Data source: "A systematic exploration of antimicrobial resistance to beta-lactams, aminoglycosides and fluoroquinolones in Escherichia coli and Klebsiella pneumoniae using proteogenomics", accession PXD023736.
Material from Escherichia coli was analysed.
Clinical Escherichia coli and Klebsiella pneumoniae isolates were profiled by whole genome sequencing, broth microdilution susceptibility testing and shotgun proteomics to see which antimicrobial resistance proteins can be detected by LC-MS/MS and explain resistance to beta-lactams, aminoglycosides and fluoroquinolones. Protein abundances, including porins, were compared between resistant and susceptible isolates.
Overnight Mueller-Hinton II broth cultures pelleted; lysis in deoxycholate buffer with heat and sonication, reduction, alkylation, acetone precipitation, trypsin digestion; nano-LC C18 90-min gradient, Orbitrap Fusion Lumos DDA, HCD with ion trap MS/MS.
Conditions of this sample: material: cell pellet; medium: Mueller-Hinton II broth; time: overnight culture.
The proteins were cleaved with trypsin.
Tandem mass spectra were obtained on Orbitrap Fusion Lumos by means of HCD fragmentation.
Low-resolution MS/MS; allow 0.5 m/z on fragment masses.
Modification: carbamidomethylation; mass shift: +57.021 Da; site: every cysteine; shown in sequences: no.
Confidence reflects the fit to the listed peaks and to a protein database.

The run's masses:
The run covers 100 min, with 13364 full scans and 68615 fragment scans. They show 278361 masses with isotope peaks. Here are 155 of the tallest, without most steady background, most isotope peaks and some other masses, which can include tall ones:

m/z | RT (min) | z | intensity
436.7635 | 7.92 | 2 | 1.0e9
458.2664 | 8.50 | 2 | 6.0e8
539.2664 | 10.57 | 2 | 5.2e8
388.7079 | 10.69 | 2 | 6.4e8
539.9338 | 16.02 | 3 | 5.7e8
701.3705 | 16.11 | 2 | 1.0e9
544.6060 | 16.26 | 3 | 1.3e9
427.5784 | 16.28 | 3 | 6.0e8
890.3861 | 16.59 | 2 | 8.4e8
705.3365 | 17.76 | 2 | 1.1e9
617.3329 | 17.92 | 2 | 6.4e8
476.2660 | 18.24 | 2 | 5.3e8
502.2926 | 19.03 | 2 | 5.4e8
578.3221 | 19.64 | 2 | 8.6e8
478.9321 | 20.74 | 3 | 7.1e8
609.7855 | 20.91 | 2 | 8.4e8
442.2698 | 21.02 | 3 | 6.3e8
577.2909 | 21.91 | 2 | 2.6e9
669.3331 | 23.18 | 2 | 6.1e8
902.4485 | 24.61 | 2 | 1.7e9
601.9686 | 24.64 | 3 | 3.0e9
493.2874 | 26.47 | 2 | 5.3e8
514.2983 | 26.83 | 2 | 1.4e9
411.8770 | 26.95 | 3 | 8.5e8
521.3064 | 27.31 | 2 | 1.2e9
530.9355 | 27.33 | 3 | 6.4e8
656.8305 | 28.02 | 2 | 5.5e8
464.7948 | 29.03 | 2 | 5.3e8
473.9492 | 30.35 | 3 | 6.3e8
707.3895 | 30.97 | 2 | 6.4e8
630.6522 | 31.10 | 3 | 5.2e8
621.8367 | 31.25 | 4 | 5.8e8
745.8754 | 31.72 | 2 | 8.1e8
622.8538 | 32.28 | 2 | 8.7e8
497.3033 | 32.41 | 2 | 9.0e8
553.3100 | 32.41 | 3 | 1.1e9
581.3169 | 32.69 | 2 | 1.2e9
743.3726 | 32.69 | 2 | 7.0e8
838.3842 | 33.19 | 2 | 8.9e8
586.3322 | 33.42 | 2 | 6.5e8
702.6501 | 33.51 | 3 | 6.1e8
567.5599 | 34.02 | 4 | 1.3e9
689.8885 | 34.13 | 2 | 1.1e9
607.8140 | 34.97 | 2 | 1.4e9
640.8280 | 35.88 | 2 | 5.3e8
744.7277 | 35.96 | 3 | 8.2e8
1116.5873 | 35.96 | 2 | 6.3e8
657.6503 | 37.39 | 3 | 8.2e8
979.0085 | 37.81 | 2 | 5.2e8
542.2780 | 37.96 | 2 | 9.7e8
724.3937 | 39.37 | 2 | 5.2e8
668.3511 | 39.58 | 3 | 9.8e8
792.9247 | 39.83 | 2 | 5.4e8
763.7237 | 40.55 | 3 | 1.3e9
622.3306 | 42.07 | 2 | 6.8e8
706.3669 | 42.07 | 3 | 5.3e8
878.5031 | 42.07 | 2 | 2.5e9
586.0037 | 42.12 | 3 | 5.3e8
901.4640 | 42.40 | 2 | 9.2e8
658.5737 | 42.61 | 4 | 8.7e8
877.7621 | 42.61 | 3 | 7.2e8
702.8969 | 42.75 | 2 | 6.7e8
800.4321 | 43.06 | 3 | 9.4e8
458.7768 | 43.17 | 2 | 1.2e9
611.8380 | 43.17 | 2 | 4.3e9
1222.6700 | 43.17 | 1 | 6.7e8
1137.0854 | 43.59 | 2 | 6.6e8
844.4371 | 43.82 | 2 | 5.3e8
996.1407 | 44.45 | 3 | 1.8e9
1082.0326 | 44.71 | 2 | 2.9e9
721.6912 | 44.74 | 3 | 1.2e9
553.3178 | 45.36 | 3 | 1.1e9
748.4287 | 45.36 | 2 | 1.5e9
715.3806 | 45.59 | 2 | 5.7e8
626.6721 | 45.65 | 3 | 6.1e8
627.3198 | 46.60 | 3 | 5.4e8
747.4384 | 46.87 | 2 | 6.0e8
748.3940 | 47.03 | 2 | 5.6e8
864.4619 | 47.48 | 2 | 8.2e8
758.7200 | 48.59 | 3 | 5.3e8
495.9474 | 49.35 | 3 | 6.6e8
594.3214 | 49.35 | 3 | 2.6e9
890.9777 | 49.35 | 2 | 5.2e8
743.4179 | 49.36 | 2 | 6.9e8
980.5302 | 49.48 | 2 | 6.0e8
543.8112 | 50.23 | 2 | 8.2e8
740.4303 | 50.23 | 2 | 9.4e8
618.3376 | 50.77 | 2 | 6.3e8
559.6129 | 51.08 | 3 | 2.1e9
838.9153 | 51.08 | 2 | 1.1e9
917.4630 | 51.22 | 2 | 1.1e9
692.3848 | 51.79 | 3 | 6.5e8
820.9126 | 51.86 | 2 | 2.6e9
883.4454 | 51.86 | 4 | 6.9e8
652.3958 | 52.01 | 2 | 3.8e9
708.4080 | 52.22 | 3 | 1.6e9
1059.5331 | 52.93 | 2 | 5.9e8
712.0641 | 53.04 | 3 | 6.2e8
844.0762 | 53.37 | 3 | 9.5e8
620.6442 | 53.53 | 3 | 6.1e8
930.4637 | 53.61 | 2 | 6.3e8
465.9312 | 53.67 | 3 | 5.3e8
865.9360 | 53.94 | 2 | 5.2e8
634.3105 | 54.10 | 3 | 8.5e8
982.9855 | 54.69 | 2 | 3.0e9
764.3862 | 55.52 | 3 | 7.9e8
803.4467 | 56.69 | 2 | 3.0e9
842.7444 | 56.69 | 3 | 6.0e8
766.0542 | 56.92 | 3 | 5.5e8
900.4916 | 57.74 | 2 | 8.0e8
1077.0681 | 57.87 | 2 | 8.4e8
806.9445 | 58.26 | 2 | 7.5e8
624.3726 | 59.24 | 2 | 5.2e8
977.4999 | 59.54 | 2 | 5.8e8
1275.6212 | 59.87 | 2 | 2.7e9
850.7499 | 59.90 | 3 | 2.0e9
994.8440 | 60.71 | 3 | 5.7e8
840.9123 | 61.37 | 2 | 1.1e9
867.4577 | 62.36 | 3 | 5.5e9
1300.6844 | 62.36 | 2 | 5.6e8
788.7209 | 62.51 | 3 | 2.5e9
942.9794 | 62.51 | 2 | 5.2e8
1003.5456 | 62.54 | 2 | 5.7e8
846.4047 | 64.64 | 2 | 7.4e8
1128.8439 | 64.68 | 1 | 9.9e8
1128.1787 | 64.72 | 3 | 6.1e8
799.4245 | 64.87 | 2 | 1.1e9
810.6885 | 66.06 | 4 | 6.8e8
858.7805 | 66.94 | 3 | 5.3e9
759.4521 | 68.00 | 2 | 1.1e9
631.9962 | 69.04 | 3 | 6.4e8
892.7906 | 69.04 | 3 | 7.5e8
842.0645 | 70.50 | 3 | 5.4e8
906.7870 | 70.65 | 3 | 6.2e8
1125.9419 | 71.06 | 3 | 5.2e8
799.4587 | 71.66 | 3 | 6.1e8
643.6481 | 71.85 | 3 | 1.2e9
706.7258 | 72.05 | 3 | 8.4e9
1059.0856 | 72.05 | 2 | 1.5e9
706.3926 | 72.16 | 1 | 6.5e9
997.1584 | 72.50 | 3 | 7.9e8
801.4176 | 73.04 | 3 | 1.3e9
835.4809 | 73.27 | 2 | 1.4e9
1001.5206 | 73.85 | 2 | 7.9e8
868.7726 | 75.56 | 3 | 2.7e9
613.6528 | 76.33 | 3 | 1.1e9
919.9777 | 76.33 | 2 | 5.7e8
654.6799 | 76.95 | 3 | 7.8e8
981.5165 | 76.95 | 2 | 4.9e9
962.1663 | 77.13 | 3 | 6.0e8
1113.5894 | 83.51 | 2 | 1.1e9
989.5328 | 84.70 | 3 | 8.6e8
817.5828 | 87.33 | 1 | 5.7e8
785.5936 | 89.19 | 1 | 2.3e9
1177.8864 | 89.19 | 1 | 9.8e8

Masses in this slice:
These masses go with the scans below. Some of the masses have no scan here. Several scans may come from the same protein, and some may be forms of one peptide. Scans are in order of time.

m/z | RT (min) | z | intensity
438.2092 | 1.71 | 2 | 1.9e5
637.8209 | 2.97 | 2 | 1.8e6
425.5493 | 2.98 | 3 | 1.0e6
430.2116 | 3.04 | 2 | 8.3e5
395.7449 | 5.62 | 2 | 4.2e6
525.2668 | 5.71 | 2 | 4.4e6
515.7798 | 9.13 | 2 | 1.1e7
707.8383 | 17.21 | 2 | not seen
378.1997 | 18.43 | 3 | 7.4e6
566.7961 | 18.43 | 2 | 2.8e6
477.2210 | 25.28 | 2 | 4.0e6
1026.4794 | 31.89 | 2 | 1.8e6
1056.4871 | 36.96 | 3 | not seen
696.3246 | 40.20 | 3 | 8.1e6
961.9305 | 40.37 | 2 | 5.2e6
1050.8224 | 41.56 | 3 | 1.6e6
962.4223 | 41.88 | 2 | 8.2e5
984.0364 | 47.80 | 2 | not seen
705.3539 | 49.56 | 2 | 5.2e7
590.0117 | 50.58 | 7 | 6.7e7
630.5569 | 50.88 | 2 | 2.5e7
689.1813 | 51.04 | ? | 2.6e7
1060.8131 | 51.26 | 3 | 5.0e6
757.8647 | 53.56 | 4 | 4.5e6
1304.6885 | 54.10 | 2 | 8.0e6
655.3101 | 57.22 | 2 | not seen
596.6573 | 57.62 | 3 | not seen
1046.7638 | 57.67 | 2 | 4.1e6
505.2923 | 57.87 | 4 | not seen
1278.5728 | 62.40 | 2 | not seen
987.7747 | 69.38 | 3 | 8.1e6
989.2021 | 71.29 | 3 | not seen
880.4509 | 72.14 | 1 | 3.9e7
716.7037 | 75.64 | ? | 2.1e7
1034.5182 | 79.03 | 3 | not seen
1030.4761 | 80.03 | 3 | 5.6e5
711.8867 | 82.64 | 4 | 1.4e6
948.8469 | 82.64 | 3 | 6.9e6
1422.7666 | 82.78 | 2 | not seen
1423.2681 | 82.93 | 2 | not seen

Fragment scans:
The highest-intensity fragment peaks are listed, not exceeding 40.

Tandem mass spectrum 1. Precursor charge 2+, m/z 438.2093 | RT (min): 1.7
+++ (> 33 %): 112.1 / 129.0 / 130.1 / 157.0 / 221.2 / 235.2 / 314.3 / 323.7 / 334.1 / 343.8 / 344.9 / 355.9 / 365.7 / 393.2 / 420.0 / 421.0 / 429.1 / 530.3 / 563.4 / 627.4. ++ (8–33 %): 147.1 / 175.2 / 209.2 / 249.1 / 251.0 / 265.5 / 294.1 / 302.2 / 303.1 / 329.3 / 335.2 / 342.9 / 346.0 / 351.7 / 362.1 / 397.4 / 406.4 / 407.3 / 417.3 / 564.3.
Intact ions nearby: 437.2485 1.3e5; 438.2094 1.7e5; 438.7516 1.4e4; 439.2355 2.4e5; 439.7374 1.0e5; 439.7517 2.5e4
Possible sequences:
- M(+15.99)TPHVM(+15.99)K (high)
Interpreted peaks: {"y1": 147.1, "a2": 221.2, "b2": 249.1, "y2": 294.1, "y5++": 314.3, "y3": 393.2, "precursor-H2O++": 429.1, "y4": 530.3, "y5": 627.4}

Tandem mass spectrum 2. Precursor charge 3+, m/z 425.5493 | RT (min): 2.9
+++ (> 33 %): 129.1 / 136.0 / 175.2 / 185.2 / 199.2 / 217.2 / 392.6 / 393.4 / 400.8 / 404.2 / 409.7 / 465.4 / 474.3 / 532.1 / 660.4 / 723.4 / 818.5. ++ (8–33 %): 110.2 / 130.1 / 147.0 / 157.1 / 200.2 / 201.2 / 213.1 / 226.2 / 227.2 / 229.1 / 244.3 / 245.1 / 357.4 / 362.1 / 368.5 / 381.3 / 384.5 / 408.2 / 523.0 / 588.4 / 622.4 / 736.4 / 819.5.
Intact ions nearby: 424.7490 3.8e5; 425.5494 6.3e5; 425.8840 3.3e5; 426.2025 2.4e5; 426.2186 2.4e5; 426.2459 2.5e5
Possible sequences:
- VLDEGTQKNDR (high)
Interpreted peaks: {"y1-H2O": 157.1, "y1": 175.2, "a2": 185.2, "b2": 213.1, "y6++": 381.3, "y10+++": 392.6, "y3": 404.2, "y7++": 409.7, "y8++": 474.3, "y9-H2O++": 523.0, "y9++": 532.1, "y10++": 588.4, "y5": 660.4, "y7": 818.5, "y7 isotope": 819.5}

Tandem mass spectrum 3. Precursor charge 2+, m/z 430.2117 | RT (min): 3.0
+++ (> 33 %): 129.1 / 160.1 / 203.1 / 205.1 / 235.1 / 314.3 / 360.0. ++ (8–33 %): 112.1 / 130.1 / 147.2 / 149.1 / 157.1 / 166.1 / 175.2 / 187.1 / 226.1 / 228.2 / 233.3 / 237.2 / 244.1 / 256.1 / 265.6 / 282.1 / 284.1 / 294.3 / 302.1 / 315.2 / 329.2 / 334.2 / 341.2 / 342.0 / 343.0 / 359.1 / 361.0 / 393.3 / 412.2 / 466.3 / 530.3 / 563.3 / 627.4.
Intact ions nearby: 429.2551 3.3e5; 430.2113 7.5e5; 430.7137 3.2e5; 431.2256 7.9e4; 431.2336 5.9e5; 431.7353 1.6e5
Compared with scan 1, the neutral mass is about 16.00 Da lighter. Recurring here: scan 1's y1, y2, y3, y4, y5 and y5++. Moved by the same mass: that scan's b2 to 233.3.
Possible sequences:
- MTPHVM(+15.99)K (high)
Interpreted peaks: {"y1-H2O": 129.1, "y1": 147.2, "a2": 205.1, "b2": 233.3, "y2": 294.3, "a3": 302.1, "y5++": 314.3, "y3": 393.3, "y4": 530.3, "y5": 627.4}

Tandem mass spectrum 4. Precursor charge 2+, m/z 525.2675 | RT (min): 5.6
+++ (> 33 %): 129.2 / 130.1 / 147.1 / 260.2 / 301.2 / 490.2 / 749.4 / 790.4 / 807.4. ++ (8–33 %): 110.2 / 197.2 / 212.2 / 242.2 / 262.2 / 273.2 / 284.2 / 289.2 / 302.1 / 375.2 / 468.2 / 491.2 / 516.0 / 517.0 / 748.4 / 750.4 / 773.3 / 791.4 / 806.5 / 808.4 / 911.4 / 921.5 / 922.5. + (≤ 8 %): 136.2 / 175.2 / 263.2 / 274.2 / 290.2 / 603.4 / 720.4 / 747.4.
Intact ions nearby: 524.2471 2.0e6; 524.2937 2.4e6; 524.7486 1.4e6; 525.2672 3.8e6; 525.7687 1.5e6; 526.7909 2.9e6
Possible sequences:
- KGDPNYDIK (high)
Interpreted peaks: {"y1-H2O": 129.2, "imm Y": 136.2, "y1": 147.1, "y2-H2O": 242.2, "y2": 260.2, "a3": 273.2, "b3-NH3": 284.2, "b3": 301.2, "y3": 375.2, "y6": 749.4, "y6 isotope": 750.4, "b7-NH3": 773.3, "b7": 790.4, "b7 isotope": 791.4, "y8": 921.5, "y8 isotope": 922.5}

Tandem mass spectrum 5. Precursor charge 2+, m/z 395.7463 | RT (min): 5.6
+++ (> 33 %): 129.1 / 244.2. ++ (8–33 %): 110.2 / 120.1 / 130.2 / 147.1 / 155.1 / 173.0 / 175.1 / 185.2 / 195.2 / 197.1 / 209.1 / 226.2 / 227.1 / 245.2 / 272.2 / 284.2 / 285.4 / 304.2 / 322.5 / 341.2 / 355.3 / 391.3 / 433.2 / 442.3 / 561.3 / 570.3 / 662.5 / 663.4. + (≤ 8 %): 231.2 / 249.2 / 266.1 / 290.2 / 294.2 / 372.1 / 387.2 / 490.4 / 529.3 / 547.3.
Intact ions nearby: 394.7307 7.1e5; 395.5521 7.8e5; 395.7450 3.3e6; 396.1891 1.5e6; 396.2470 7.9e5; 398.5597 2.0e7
Possible sequences:
- KTAVFPK (high)
Interpreted peaks: {"imm F": 120.1, "y1-H2O": 129.1, "y1": 147.1, "y2-H2O": 226.2, "y2": 244.2, "b3-NH3": 284.2, "y3": 391.3, "y4": 490.4, "b5-H2O": 529.3, "b5": 547.3, "y5": 561.3, "y6": 662.5, "y6 isotope": 663.4}

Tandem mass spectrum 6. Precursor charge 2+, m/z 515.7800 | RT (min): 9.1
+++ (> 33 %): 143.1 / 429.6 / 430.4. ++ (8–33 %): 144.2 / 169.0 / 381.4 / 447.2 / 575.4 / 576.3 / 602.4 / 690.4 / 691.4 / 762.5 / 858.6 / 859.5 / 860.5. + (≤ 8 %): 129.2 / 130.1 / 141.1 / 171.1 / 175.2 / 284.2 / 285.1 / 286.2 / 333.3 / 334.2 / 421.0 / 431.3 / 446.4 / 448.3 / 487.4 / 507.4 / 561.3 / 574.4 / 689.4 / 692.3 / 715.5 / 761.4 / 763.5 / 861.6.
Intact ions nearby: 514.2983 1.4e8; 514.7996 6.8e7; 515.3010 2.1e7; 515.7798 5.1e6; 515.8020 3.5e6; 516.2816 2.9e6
Possible sequences:
- EGEIDIAKR (medium)
Interpreted peaks: {"b2-H2O": 169.0, "y1": 175.2, "y2-NH3": 286.2, "y4": 487.4, "y5": 602.4, "y6": 715.5}

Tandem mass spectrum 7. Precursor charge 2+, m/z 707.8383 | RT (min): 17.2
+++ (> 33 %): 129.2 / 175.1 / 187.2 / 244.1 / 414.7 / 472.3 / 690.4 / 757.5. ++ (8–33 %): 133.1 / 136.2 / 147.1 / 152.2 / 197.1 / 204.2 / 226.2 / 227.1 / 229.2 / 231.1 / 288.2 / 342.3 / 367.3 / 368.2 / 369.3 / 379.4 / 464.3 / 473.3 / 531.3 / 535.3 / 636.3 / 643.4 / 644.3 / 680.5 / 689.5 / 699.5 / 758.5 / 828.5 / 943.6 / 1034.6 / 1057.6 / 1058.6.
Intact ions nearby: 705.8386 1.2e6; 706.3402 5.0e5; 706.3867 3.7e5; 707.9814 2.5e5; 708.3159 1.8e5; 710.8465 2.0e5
Possible sequences:
- ITSSDFQTATSEK (fairly high)
Interpreted peaks: {"y1-H2O": 129.2, "y1": 147.1, "a2": 187.2, "b2-H2O": 197.1, "y4": 464.3, "y5": 535.3, "y6": 636.3}

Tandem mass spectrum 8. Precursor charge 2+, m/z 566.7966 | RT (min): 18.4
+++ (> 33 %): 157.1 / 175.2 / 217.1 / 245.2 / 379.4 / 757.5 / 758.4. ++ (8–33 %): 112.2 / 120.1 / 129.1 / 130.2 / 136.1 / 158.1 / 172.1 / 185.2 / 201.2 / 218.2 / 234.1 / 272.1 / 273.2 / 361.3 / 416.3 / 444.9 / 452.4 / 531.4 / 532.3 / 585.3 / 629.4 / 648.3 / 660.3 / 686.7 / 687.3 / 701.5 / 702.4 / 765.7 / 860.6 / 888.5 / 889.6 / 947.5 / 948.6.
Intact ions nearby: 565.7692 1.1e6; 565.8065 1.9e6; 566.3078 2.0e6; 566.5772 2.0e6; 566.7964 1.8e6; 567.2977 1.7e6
Possible sequences:
- MLMPEDKIR (high)
Interpreted peaks: {"y1-H2O": 157.1, "y1": 175.2, "a2": 217.1, "b2": 245.2, "y6++": 379.4, "y3": 416.3, "y7++": 444.9, "y4": 531.4, "y4 isotope": 532.3, "y5": 660.3, "y6": 757.5, "y6 isotope": 758.4, "y7": 888.5, "y7 isotope": 889.6}

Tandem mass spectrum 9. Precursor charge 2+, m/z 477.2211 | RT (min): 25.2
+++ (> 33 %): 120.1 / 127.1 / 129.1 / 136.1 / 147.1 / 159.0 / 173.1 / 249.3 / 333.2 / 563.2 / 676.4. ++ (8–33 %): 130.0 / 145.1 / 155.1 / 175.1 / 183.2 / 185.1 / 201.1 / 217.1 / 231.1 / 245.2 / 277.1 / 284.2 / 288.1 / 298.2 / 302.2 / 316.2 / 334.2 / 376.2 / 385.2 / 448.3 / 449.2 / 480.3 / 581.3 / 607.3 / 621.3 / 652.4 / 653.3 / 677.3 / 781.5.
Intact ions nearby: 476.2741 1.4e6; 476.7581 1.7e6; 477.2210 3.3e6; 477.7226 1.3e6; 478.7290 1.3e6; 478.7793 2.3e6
Possible sequences:
- GDEATFWK (high)
Interpreted peaks: {"imm F": 120.1, "y1-H2O": 129.1, "a2": 145.1, "y1": 147.1, "b2-H2O": 155.1, "imm W": 159.0, "b2": 173.1, "b3-H2O": 284.2, "b3": 302.2, "y2-NH3": 316.2, "y2": 333.2, "y3": 480.3, "y4": 581.3, "b6": 621.3, "y5": 652.4, "y5 isotope": 653.3, "y6": 781.5}

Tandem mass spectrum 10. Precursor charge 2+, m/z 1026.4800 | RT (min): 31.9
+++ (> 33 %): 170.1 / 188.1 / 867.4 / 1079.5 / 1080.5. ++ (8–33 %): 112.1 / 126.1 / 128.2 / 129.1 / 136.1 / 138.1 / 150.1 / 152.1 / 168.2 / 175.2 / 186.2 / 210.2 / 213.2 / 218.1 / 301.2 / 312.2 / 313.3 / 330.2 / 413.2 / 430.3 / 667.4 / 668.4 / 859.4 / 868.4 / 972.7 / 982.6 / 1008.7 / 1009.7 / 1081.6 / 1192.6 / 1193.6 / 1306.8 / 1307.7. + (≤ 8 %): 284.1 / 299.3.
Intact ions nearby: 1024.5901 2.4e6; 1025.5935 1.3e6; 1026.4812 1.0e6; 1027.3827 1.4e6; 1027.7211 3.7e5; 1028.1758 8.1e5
Possible sequences:
- KTAEEWNIPDAEGYANSR at M+1 (high)
Interpreted peaks: {"imm Y": 136.1, "y1": 175.2, "b2-NH3": 213.2, "b3-NH3": 284.1, "b3": 301.2, "b4-NH3": 413.2, "b4": 430.3, "y6": 667.4, "y6 isotope": 668.4, "b7": 859.4, "y8": 867.4, "y8 isotope": 868.4, "b8": 972.7, "y9": 982.6, "y10": 1079.5, "y10 isotope": 1080.5, "y11": 1192.6, "y11 isotope": 1193.6, "y12": 1306.8, "y12 isotope": 1307.7}

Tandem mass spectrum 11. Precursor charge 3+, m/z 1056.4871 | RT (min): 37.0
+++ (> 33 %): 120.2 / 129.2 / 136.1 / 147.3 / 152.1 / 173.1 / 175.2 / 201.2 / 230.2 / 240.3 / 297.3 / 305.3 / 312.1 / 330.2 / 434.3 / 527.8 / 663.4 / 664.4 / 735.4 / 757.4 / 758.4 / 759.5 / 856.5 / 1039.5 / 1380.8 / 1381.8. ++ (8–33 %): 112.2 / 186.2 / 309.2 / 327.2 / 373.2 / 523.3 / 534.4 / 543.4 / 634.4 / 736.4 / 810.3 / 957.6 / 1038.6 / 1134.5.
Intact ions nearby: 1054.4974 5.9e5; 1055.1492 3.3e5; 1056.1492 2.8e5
Possible sequences:
- AGDRDEPDMM(+15.99)PAATQALPTQPPEGAAEEVR at M+1 (very low)
- AGDRDEPDM(+15.99)MPAATQALPTQPPEGAAEEVR at M+1 (very low)
Interpreted peaks, taking the likeliest candidate: {"b2": 129.2, "y1": 175.2, "y10++": 527.8, "b8": 856.5, "y9": 957.6, "b10": 1134.5, "y13": 1380.8, "y13 isotope": 1381.8}

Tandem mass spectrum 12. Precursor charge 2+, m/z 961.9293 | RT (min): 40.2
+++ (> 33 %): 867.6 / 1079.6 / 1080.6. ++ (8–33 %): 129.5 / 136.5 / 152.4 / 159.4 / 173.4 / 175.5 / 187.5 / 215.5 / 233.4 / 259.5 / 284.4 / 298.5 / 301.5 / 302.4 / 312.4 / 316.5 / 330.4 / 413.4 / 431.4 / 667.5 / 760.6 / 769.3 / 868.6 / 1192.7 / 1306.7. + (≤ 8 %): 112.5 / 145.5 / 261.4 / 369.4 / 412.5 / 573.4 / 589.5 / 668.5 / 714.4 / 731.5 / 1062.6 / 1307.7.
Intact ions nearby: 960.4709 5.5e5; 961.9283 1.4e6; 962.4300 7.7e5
Possible sequences:
- TAEEWNIPDAEGYANSR (high)
Interpreted peaks: {"imm Y": 136.5, "a2": 145.5, "imm W": 159.4, "b2": 173.4, "y1": 175.5, "b3-H2O": 284.4, "b3": 302.4, "b4-H2O": 413.4, "b4": 431.4, "a5": 589.5, "y6": 667.5, "y6 isotope": 668.5, "b6-NH3": 714.4, "b6": 731.5, "y8": 867.6, "y8 isotope": 868.6, "y10-NH3": 1062.6, "y10": 1079.6, "y10 isotope": 1080.6, "y11": 1192.7, "y12": 1306.7, "y12 isotope": 1307.7}

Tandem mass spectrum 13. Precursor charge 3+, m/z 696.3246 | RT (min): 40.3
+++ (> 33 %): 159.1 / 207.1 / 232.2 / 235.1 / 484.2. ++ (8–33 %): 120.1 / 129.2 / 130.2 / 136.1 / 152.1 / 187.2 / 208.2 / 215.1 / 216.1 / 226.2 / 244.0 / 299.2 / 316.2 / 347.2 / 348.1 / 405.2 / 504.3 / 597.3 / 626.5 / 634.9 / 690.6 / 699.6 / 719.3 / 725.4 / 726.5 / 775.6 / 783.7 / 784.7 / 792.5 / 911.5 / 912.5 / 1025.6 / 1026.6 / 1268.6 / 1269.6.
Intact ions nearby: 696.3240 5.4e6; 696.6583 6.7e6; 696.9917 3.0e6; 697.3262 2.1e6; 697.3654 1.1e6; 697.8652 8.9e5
Possible sequences:
- SFLGVWENENGEQIHDGR (high)
Interpreted peaks: {"imm F": 120.1, "imm W": 159.1, "a2": 207.1, "y2-NH3": 215.1, "y2": 232.2, "b2": 235.1, "y5++": 299.2, "y3": 347.2, "b4": 405.2, "y4": 484.2, "b5": 504.3, "y5": 597.3, "y11++": 634.9, "y12++": 699.6, "y6": 725.4, "y13++": 792.5, "y8": 911.5, "y8 isotope": 912.5, "y9": 1025.6, "y9 isotope": 1026.6, "y11": 1268.6, "y11 isotope": 1269.6}

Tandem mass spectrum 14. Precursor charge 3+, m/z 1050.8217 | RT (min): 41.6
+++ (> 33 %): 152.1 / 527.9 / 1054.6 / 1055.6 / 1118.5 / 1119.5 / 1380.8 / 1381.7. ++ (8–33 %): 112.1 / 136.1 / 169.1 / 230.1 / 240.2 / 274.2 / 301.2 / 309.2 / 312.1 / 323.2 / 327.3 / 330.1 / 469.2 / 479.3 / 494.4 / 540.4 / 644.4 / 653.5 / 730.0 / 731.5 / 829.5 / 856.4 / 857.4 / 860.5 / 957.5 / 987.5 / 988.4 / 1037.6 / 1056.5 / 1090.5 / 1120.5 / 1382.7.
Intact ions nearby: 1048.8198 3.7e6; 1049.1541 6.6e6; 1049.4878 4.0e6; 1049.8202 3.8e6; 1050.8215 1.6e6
Possible sequences:
- AGDRDEPDMMPAATQALPTQPPEGAAEEVR (fairly high)
Interpreted peaks: {"b2-NH3": 112.1, "y2": 274.2, "y9++": 479.3, "b9++": 494.4, "y10++": 527.9, "b6": 644.4, "b14++": 730.0, "y7": 731.5, "b16++": 829.5, "b8": 856.4, "b8 isotope": 857.4, "y8": 860.5, "y9": 957.5, "b9": 987.5, "b9 isotope": 988.4, "y10-NH3": 1037.6, "y10": 1054.6, "y10 isotope": 1055.6, "a10": 1090.5, "b10": 1118.5, "b10 isotope": 1119.5, "y13": 1380.8, "y13 isotope": 1381.7}

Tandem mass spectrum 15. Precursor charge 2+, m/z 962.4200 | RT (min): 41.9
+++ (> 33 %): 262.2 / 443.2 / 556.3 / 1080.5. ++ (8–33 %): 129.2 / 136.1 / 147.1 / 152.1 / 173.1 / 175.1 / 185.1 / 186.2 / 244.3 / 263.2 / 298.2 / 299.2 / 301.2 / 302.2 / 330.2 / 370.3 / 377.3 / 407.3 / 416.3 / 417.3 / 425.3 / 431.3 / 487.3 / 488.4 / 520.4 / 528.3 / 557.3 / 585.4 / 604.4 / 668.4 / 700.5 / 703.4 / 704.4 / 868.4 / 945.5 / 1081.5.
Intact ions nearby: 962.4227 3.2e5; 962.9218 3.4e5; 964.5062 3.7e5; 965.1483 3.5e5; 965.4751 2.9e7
Relative to scan 12, this peptide measures about 0.98 Da heavier. The peaks in common include that scan's b2, b3 and y1.
Possible sequences:
- TAEEWNIPDAEGYAN(+0.98)SR (high)
Interpreted peaks: {"imm Y": 136.1, "b2": 173.1, "y1": 175.1, "y2-H2O": 244.3, "y2": 262.2, "b3": 302.2, "y3": 377.3, "b4 or y4-NH3": 431.3, "y6": 668.4, "a6": 703.4, "y8": 868.4, "y10": 1080.5, "y10 isotope": 1081.5}

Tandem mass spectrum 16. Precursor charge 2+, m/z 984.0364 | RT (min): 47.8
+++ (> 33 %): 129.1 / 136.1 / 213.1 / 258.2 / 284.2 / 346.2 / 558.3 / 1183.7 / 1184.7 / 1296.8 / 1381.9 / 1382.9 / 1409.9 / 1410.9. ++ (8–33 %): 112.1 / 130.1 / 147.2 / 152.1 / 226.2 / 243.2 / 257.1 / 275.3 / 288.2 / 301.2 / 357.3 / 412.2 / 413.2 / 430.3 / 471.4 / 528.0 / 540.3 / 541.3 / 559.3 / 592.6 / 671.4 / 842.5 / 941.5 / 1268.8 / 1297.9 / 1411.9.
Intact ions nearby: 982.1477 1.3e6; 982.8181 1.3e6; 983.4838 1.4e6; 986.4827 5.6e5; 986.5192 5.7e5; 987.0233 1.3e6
Possible sequences:
- LCRPSEVVLEILPDAQK (high)
Interpreted peaks: {"y1-H2O": 129.1, "y1": 147.2, "y2-H2O or b2-NH3": 257.1, "y2-NH3": 258.2, "y2": 275.3, "y3": 346.2, "b3-H2O": 412.2, "b3": 430.3, "b8++": 471.4, "b9++": 528.0, "y5-H2O": 540.3, "y5-NH3": 541.3, "y5": 558.3, "y5 isotope": 559.3, "b10++": 592.6, "y6": 671.4, "b7": 842.5, "b8": 941.5, "b10": 1183.7, "b10 isotope": 1184.7, "a11": 1268.8, "b11": 1296.8, "b11 isotope": 1297.9, "b12": 1409.9, "b12 isotope": 1410.9}

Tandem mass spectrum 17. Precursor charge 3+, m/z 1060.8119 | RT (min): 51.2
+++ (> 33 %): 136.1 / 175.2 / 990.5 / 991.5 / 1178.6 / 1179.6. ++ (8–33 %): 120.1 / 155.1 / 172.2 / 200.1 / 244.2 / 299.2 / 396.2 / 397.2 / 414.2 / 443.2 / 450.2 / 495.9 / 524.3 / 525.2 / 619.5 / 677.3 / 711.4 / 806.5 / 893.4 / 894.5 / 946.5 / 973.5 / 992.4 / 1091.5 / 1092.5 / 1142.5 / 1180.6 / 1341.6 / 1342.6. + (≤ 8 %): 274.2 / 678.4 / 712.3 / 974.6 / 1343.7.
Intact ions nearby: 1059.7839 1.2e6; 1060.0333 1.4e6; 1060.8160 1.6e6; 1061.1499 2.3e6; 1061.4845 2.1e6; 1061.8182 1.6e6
Possible sequences:
- QAVDQWKEETGYGFSLYSTPSENLCDR (fairly high)
Interpreted peaks: {"imm F": 120.1, "imm Y": 136.1, "a2": 172.2, "y1": 175.2, "b2": 200.1, "b3": 299.2, "b4-H2O": 396.2, "b4": 414.2, "y3": 450.2, "y8++": 495.9, "b5-H2O": 524.3, "y5": 677.3, "y5 isotope": 678.4, "b6-NH3": 711.4, "b6-NH3 isotope": 712.3, "y6": 806.5, "y7": 893.4, "y8-NH3": 973.5, "y8": 990.5, "y8 isotope": 991.5, "y9": 1091.5, "y9 isotope": 1092.5, "y10": 1178.6, "y10 isotope": 1179.6, "y11": 1341.6, "y11 isotope": 1342.6}

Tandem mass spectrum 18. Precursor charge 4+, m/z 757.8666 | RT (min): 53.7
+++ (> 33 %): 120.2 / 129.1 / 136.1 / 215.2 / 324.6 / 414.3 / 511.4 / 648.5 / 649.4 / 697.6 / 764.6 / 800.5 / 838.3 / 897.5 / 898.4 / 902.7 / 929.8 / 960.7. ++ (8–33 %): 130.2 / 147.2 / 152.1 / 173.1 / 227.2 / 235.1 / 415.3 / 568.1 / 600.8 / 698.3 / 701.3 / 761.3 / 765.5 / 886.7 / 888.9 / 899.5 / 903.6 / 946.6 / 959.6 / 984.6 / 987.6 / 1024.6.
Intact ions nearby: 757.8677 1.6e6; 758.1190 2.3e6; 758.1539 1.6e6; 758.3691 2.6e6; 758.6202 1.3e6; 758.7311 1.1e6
Possible sequences:
- KPESIFDYRFEDFEIEGYDPHPGIK (fairly high)
Interpreted peaks: {"imm F": 120.2, "y1-H2O": 129.1, "imm Y": 136.1, "y1": 147.2, "y4": 414.3, "y4 isotope": 415.3, "y6": 648.5, "y6 isotope": 649.4, "b12++": 764.6, "b13++": 838.3, "b14++": 902.7}

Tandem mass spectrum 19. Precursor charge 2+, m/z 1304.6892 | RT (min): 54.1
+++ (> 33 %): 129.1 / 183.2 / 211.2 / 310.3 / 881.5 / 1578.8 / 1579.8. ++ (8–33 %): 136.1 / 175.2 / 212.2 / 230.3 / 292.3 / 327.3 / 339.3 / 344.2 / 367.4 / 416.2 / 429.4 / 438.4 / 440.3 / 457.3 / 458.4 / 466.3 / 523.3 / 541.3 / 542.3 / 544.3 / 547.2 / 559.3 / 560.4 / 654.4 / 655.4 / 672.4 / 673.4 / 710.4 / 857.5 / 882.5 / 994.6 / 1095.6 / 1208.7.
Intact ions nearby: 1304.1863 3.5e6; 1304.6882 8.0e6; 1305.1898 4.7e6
Possible sequences: not identified

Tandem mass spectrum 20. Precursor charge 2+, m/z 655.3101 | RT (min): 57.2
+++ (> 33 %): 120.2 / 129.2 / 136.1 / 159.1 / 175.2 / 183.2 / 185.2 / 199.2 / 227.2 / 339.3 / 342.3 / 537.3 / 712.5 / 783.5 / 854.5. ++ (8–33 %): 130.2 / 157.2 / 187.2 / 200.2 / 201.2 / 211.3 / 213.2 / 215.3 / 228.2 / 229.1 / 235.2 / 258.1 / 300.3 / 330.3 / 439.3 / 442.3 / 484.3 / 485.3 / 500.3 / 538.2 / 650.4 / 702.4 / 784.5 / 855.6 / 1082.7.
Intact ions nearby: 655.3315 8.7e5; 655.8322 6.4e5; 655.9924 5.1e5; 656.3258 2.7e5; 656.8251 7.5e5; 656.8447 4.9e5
Possible sequences:
- QVNPDM(+15.99)ADYIK (fairly high)
Interpreted peaks: {"y1-H2O": 129.2, "imm Y": 136.1, "b2-NH3": 211.3, "b3": 342.3, "b4": 439.3, "y9": 1082.7}

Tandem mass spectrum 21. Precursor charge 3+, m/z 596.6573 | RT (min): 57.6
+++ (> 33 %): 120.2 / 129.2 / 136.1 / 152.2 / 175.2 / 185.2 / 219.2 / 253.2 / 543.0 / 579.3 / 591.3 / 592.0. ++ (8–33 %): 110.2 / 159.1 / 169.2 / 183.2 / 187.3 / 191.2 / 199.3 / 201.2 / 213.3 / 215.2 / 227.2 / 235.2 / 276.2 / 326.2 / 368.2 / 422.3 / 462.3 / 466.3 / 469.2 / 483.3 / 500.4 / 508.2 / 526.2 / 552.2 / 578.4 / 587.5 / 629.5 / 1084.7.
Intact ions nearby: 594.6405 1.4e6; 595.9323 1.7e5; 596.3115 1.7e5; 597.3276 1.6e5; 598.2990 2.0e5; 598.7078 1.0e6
Possible sequences:
- FAIGFAPPGWDNVLKR (fairly high)
Interpreted peaks: {"b2++": 110.2, "imm F": 120.2, "y2++": 152.2, "imm W": 159.1, "y1": 175.2, "a2": 191.2, "b2-H2O": 201.2, "b2": 219.2, "y9++": 543.0, "y10++": 591.3, "y5": 629.5, "y9": 1084.7}

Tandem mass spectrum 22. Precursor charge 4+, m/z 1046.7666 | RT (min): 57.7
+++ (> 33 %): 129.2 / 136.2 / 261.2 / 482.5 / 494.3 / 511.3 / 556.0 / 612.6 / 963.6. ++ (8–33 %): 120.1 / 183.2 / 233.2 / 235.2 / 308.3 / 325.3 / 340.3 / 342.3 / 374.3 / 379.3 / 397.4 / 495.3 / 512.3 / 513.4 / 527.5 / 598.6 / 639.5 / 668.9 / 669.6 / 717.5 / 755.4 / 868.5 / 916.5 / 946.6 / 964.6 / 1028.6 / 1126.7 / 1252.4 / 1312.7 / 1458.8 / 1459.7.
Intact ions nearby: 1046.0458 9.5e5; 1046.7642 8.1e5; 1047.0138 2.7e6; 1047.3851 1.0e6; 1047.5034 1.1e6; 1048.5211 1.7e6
Possible sequences:
- KVNPYDKIDFEAPYPPLAN(+0.98)GGFICYGEYPNIQHNLK at M+1 (medium)
- KVNPYDKIDFEAPYPPLANGGFICYGEYPNIQHNLK at M+2 (very low)
Interpreted peaks, taking the likeliest candidate: {"imm F": 120.1, "y1-H2O": 129.2, "imm Y": 136.2, "b3-NH3": 325.3, "b3": 342.3, "y3": 374.3, "y8++": 482.5, "y4-NH3": 494.3, "y4-NH3 isotope": 495.3, "y4": 511.3, "y5": 639.5, "b6": 717.5, "y8-NH3": 946.6, "y8": 963.6, "y8 isotope": 964.6, "y9": 1126.7, "y22++": 1252.4, "y11": 1312.7, "y12-NH3": 1458.8, "y12-NH3 isotope": 1459.7}

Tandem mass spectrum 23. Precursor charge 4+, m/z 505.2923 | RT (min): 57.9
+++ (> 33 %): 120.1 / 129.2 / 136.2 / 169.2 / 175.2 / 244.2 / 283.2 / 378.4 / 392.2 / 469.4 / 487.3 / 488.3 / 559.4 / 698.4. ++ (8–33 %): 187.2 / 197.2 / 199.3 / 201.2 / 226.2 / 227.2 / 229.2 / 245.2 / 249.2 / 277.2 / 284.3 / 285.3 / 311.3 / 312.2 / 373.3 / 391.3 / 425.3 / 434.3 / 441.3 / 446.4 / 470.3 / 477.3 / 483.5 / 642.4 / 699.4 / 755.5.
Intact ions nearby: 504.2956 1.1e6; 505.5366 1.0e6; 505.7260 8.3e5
Possible sequences: no peptide assigned

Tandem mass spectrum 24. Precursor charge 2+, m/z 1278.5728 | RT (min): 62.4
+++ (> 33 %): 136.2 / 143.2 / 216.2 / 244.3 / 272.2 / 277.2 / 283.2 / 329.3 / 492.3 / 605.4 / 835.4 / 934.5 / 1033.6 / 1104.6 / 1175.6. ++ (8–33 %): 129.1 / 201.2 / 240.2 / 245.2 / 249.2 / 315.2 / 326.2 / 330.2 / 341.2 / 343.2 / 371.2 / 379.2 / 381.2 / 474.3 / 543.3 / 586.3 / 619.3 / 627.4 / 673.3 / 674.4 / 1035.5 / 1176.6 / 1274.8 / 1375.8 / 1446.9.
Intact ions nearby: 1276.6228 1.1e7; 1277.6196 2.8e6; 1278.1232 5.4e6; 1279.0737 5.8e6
Possible sequences:
- AAEVDDADYCATVAAVVSEQMQGR (high)
Interpreted peaks: {"imm Y": 136.2, "b2": 143.2, "a3": 244.3, "b3": 272.2, "a4 or y3-NH3": 343.2, "b4": 371.2, "y4-NH3": 474.3, "y5": 619.3, "y7": 835.4, "y8": 934.5, "y9": 1033.6, "y10": 1104.6, "y11": 1175.6, "y11 isotope": 1176.6, "y12": 1274.8, "y13": 1375.8, "y14": 1446.9}

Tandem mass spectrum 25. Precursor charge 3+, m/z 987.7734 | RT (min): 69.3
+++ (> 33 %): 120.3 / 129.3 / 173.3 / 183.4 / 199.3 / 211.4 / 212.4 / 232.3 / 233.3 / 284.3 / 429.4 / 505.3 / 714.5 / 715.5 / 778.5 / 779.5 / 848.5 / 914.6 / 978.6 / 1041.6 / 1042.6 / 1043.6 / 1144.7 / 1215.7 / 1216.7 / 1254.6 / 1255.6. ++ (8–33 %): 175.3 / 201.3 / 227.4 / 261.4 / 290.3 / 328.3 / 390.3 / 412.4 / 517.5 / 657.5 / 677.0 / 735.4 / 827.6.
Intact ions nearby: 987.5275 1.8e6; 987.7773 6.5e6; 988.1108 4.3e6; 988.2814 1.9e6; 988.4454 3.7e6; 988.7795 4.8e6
Possible sequences: unknown

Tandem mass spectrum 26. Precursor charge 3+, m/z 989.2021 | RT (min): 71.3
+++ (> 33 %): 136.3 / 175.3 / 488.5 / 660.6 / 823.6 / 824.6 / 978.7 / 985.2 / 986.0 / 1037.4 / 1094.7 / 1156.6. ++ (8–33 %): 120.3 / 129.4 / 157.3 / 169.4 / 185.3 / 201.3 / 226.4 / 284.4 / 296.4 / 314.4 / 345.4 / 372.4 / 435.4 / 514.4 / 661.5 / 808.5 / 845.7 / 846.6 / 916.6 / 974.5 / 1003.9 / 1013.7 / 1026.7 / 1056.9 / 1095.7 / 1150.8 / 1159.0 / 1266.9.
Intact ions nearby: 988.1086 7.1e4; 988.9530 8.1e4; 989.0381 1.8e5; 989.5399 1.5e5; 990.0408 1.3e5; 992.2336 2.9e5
Possible sequences: unknown

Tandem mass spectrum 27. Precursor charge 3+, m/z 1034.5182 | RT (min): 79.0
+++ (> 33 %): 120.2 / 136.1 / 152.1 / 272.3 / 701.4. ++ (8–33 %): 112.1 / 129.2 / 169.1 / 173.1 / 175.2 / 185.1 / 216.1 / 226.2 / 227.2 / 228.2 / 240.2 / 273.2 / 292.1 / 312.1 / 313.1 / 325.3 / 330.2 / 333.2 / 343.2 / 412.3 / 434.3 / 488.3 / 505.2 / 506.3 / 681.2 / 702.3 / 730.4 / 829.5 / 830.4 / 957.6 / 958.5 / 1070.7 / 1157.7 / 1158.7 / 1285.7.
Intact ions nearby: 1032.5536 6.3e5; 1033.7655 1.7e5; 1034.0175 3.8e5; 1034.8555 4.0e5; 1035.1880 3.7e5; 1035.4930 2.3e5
Possible sequences:
- QTLYQLMDGLNTFYQQSLQQPVATSAR (fairly high)
Interpreted peaks: {"imm F": 120.2, "imm Y": 136.1, "y1": 175.2, "y2-H2O": 228.2, "b3-H2O": 325.3, "y3": 333.2, "b3": 343.2, "y4": 434.3, "b4-H2O or y5-NH3": 488.3, "y5": 505.2, "y7": 701.4, "y7 isotope": 702.3, "b6-NH3": 730.4, "y8": 829.5, "y8 isotope": 830.4, "y9": 957.6, "y9 isotope": 958.5, "y10": 1070.7, "y11": 1157.7, "y11 isotope": 1158.7, "y12": 1285.7}

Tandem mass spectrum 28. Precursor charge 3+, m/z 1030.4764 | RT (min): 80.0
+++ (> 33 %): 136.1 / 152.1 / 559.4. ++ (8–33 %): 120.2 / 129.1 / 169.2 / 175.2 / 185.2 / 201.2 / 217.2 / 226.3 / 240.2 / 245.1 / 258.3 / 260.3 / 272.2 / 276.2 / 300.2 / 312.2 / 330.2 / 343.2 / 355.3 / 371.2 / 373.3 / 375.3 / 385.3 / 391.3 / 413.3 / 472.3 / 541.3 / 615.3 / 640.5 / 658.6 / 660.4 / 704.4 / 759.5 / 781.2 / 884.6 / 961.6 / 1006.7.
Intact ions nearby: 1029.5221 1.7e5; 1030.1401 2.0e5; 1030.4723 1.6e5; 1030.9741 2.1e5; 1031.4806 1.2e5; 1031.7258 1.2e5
Possible sequences:
- GDIHYHDLDYSPFFPMFNCMLIDLK at M+1 (fairly high)
Interpreted peaks: {"imm F": 120.2, "y1-H2O": 129.1, "imm Y": 136.1, "a3": 258.3, "y2": 260.3, "y3": 375.3, "b10++": 615.3, "b13++": 781.2, "y8": 1006.7}

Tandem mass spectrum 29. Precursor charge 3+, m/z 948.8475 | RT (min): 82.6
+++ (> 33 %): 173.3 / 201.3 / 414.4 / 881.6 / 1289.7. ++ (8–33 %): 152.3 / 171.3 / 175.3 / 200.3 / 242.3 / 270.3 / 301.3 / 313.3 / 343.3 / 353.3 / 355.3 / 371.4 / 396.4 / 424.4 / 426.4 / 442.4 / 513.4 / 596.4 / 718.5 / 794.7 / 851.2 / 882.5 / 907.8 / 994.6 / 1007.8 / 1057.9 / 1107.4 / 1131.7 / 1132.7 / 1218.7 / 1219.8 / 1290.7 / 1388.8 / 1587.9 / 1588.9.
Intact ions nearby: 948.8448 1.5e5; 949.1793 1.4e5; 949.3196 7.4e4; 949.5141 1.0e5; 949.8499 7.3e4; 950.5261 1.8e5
Possible sequences:
- SISTATAVTAQIIAQVASHIYGGTTINR (high)
Interpreted peaks: {"a2": 173.3, "y1": 175.3, "b2": 201.3, "b3-H2O": 270.3, "b4-H2O": 371.4, "b5-H2O": 442.4, "y7": 718.5, "y15++": 794.7, "y16++": 851.2, "y8": 881.6, "y8 isotope": 882.5, "y17++": 907.8, "y9": 994.6, "y20++": 1057.9, "y21++": 1107.4, "y10": 1131.7, "y10 isotope": 1132.7, "y11": 1218.7, "y11 isotope": 1219.8, "y12": 1289.7, "y12 isotope": 1290.7, "y13": 1388.8, "y15": 1587.9, "y15 isotope": 1588.9}

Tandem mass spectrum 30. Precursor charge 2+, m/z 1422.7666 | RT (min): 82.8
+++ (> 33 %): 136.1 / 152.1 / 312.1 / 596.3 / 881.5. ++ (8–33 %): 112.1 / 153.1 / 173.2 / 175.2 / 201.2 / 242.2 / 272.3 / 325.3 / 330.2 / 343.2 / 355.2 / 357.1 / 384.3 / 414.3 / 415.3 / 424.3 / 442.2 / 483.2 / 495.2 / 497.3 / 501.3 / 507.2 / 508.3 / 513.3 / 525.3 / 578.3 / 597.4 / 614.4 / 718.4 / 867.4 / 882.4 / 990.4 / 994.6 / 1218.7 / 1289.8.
Same neutral mass as scan 29, in a different charge state and at about the same time. Shared peaks include scan 29's b2, y1, y7, y8, y9, y11 and y12.
Possible sequences:
- SISTATAVTAQIIAQVASHIYGGTTINR (fairly high)
Interpreted peaks: {"imm Y": 136.1, "a2": 173.2, "y1": 175.2, "b2": 201.2, "y2-NH3": 272.3, "y3-H2O": 384.3, "b5-H2O": 442.2, "b7-H2O": 614.4, "y7": 718.4, "y8": 881.5, "y8 isotope": 882.4, "y9": 994.6, "y11": 1218.7, "y12": 1289.8}

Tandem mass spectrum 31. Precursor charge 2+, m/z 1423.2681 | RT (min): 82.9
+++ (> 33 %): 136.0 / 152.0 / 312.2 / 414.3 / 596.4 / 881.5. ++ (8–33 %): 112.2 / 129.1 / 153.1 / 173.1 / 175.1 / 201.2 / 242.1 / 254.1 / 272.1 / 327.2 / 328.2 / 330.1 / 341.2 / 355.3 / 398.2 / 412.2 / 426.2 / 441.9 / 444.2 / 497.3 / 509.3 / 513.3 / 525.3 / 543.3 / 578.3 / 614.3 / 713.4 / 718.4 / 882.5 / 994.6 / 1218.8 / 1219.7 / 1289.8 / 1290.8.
Possible sequences:
- SISTATAVTAQIIAQVASHIYGGTTINR at M+1 (fairly high)
Interpreted peaks: {"imm Y": 136.0, "a2": 173.1, "y1": 175.1, "b2": 201.2, "y2-NH3": 272.1, "b6-H2O": 543.3, "b7-H2O": 614.3, "b8-H2O": 713.4, "y7": 718.4, "y8": 881.5, "y8 isotope": 882.5, "y9": 994.6, "y11": 1218.8, "y11 isotope": 1219.7, "y12": 1289.8, "y12 isotope": 1290.8}

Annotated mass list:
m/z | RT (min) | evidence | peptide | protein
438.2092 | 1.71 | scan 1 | M(+15.99)TPHVM(+15.99)K | nrdD
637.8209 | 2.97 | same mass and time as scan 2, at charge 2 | VLDEGTQKNDR | thyA
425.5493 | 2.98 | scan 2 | VLDEGTQKNDR | thyA
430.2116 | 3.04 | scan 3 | MTPHVM(+15.99)K | nrdD
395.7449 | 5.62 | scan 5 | KTAVFPK | nrdD
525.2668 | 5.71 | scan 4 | KGDPNYDIK | nrdD
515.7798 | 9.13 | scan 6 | EGEIDIAKR (uncertain) | rpoD, if the peptide is right
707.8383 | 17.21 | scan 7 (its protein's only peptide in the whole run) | ITSSDFQTATSEK | Type IV secretion protein Rhs (A0AAN1AHL8) (rests on one peptide)
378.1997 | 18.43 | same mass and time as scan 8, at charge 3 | MLMPEDKIR | rpoD
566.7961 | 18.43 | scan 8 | MLMPEDKIR | rpoD
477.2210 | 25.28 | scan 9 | GDEATFWK | nrdD
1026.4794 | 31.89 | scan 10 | KTAEEWNIPDAEGYANSR at M+1 | nrdD
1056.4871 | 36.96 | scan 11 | AGDRDEPDMM(+15.99)PAATQALPTQPPEGAAEEVR at M+1 (only a guess) | dedD, if the peptide is right
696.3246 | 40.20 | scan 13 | SFLGVWENENGEQIHDGR | nrdD
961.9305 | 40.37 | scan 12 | TAEEWNIPDAEGYANSR | nrdD
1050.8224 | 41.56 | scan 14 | AGDRDEPDMMPAATQALPTQPPEGAAEEVR | dedD
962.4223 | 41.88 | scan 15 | TAEEWNIPDAEGYAN(+0.98)SR | nrdD
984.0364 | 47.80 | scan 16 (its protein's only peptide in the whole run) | LCRPSEVVLEILPDAQK | arsC (rests on one peptide)
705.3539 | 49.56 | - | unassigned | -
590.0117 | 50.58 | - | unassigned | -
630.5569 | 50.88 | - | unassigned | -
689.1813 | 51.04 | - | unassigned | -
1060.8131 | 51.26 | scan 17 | QAVDQWKEETGYGFSLYSTPSENLCDR | nrdD
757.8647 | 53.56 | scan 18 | KPESIFDYRFEDFEIEGYDPHPGIK | thyA
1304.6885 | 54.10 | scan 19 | unassigned | -
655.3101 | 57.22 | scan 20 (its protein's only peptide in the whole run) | QVNPDM(+15.99)ADYIK | ftsI (rests on one peptide)
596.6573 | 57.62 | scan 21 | FAIGFAPPGWDNVLKR | dnaG
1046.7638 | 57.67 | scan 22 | KVNPYDKIDFEAPYPPLAN(+0.98)GGFICYGEYPNIQHNLK at M+1 (uncertain) | nrdD
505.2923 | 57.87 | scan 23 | unassigned | -
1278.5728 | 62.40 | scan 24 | AAEVDDADYCATVAAVVSEQMQGR | nrdD
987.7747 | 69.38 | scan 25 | unassigned | -
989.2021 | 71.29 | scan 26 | unassigned | -
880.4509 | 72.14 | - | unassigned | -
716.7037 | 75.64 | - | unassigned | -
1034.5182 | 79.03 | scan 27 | QTLYQLMDGLNTFYQQSLQQPVATSAR | dnaG
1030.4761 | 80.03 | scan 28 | GDIHYHDLDYSPFFPMFNCMLIDLK at M+1 | nrdD
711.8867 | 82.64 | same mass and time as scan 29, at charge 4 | SISTATAVTAQIIAQVASHIYGGTTINR | nrdD
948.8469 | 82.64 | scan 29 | SISTATAVTAQIIAQVASHIYGGTTINR | nrdD
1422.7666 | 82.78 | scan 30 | SISTATAVTAQIIAQVASHIYGGTTINR | nrdD
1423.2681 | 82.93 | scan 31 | SISTATAVTAQIIAQVASHIYGGTTINR at M+1 | nrdD

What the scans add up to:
- Scans 1, 3, 4, 5, 9, 10, 12, 13, 15, 17, 22, 24, 28, 29, 30 and 31: 12 peptides of Anaerobic ribonucleoside-triphosphate reductase (nrdD, P28903). These scans cover residues 1-7, 30-53, 157-181, 200-227, 245-262, 323-329, 342-350, 386-403, 422-429, 526-552 and 584-619 of its 712 residues.
- Scans 2 and 18: 2 peptides of Thymidylate synthase (thyA, P0A886). These scans cover residues 11-21 and 235-259 of its 264 residues.
- Scans 21 and 27: 2 peptides of DNA primase (dnaG, P0ABS6). These scans cover residues 114-140 and 156-171 of its 581 residues.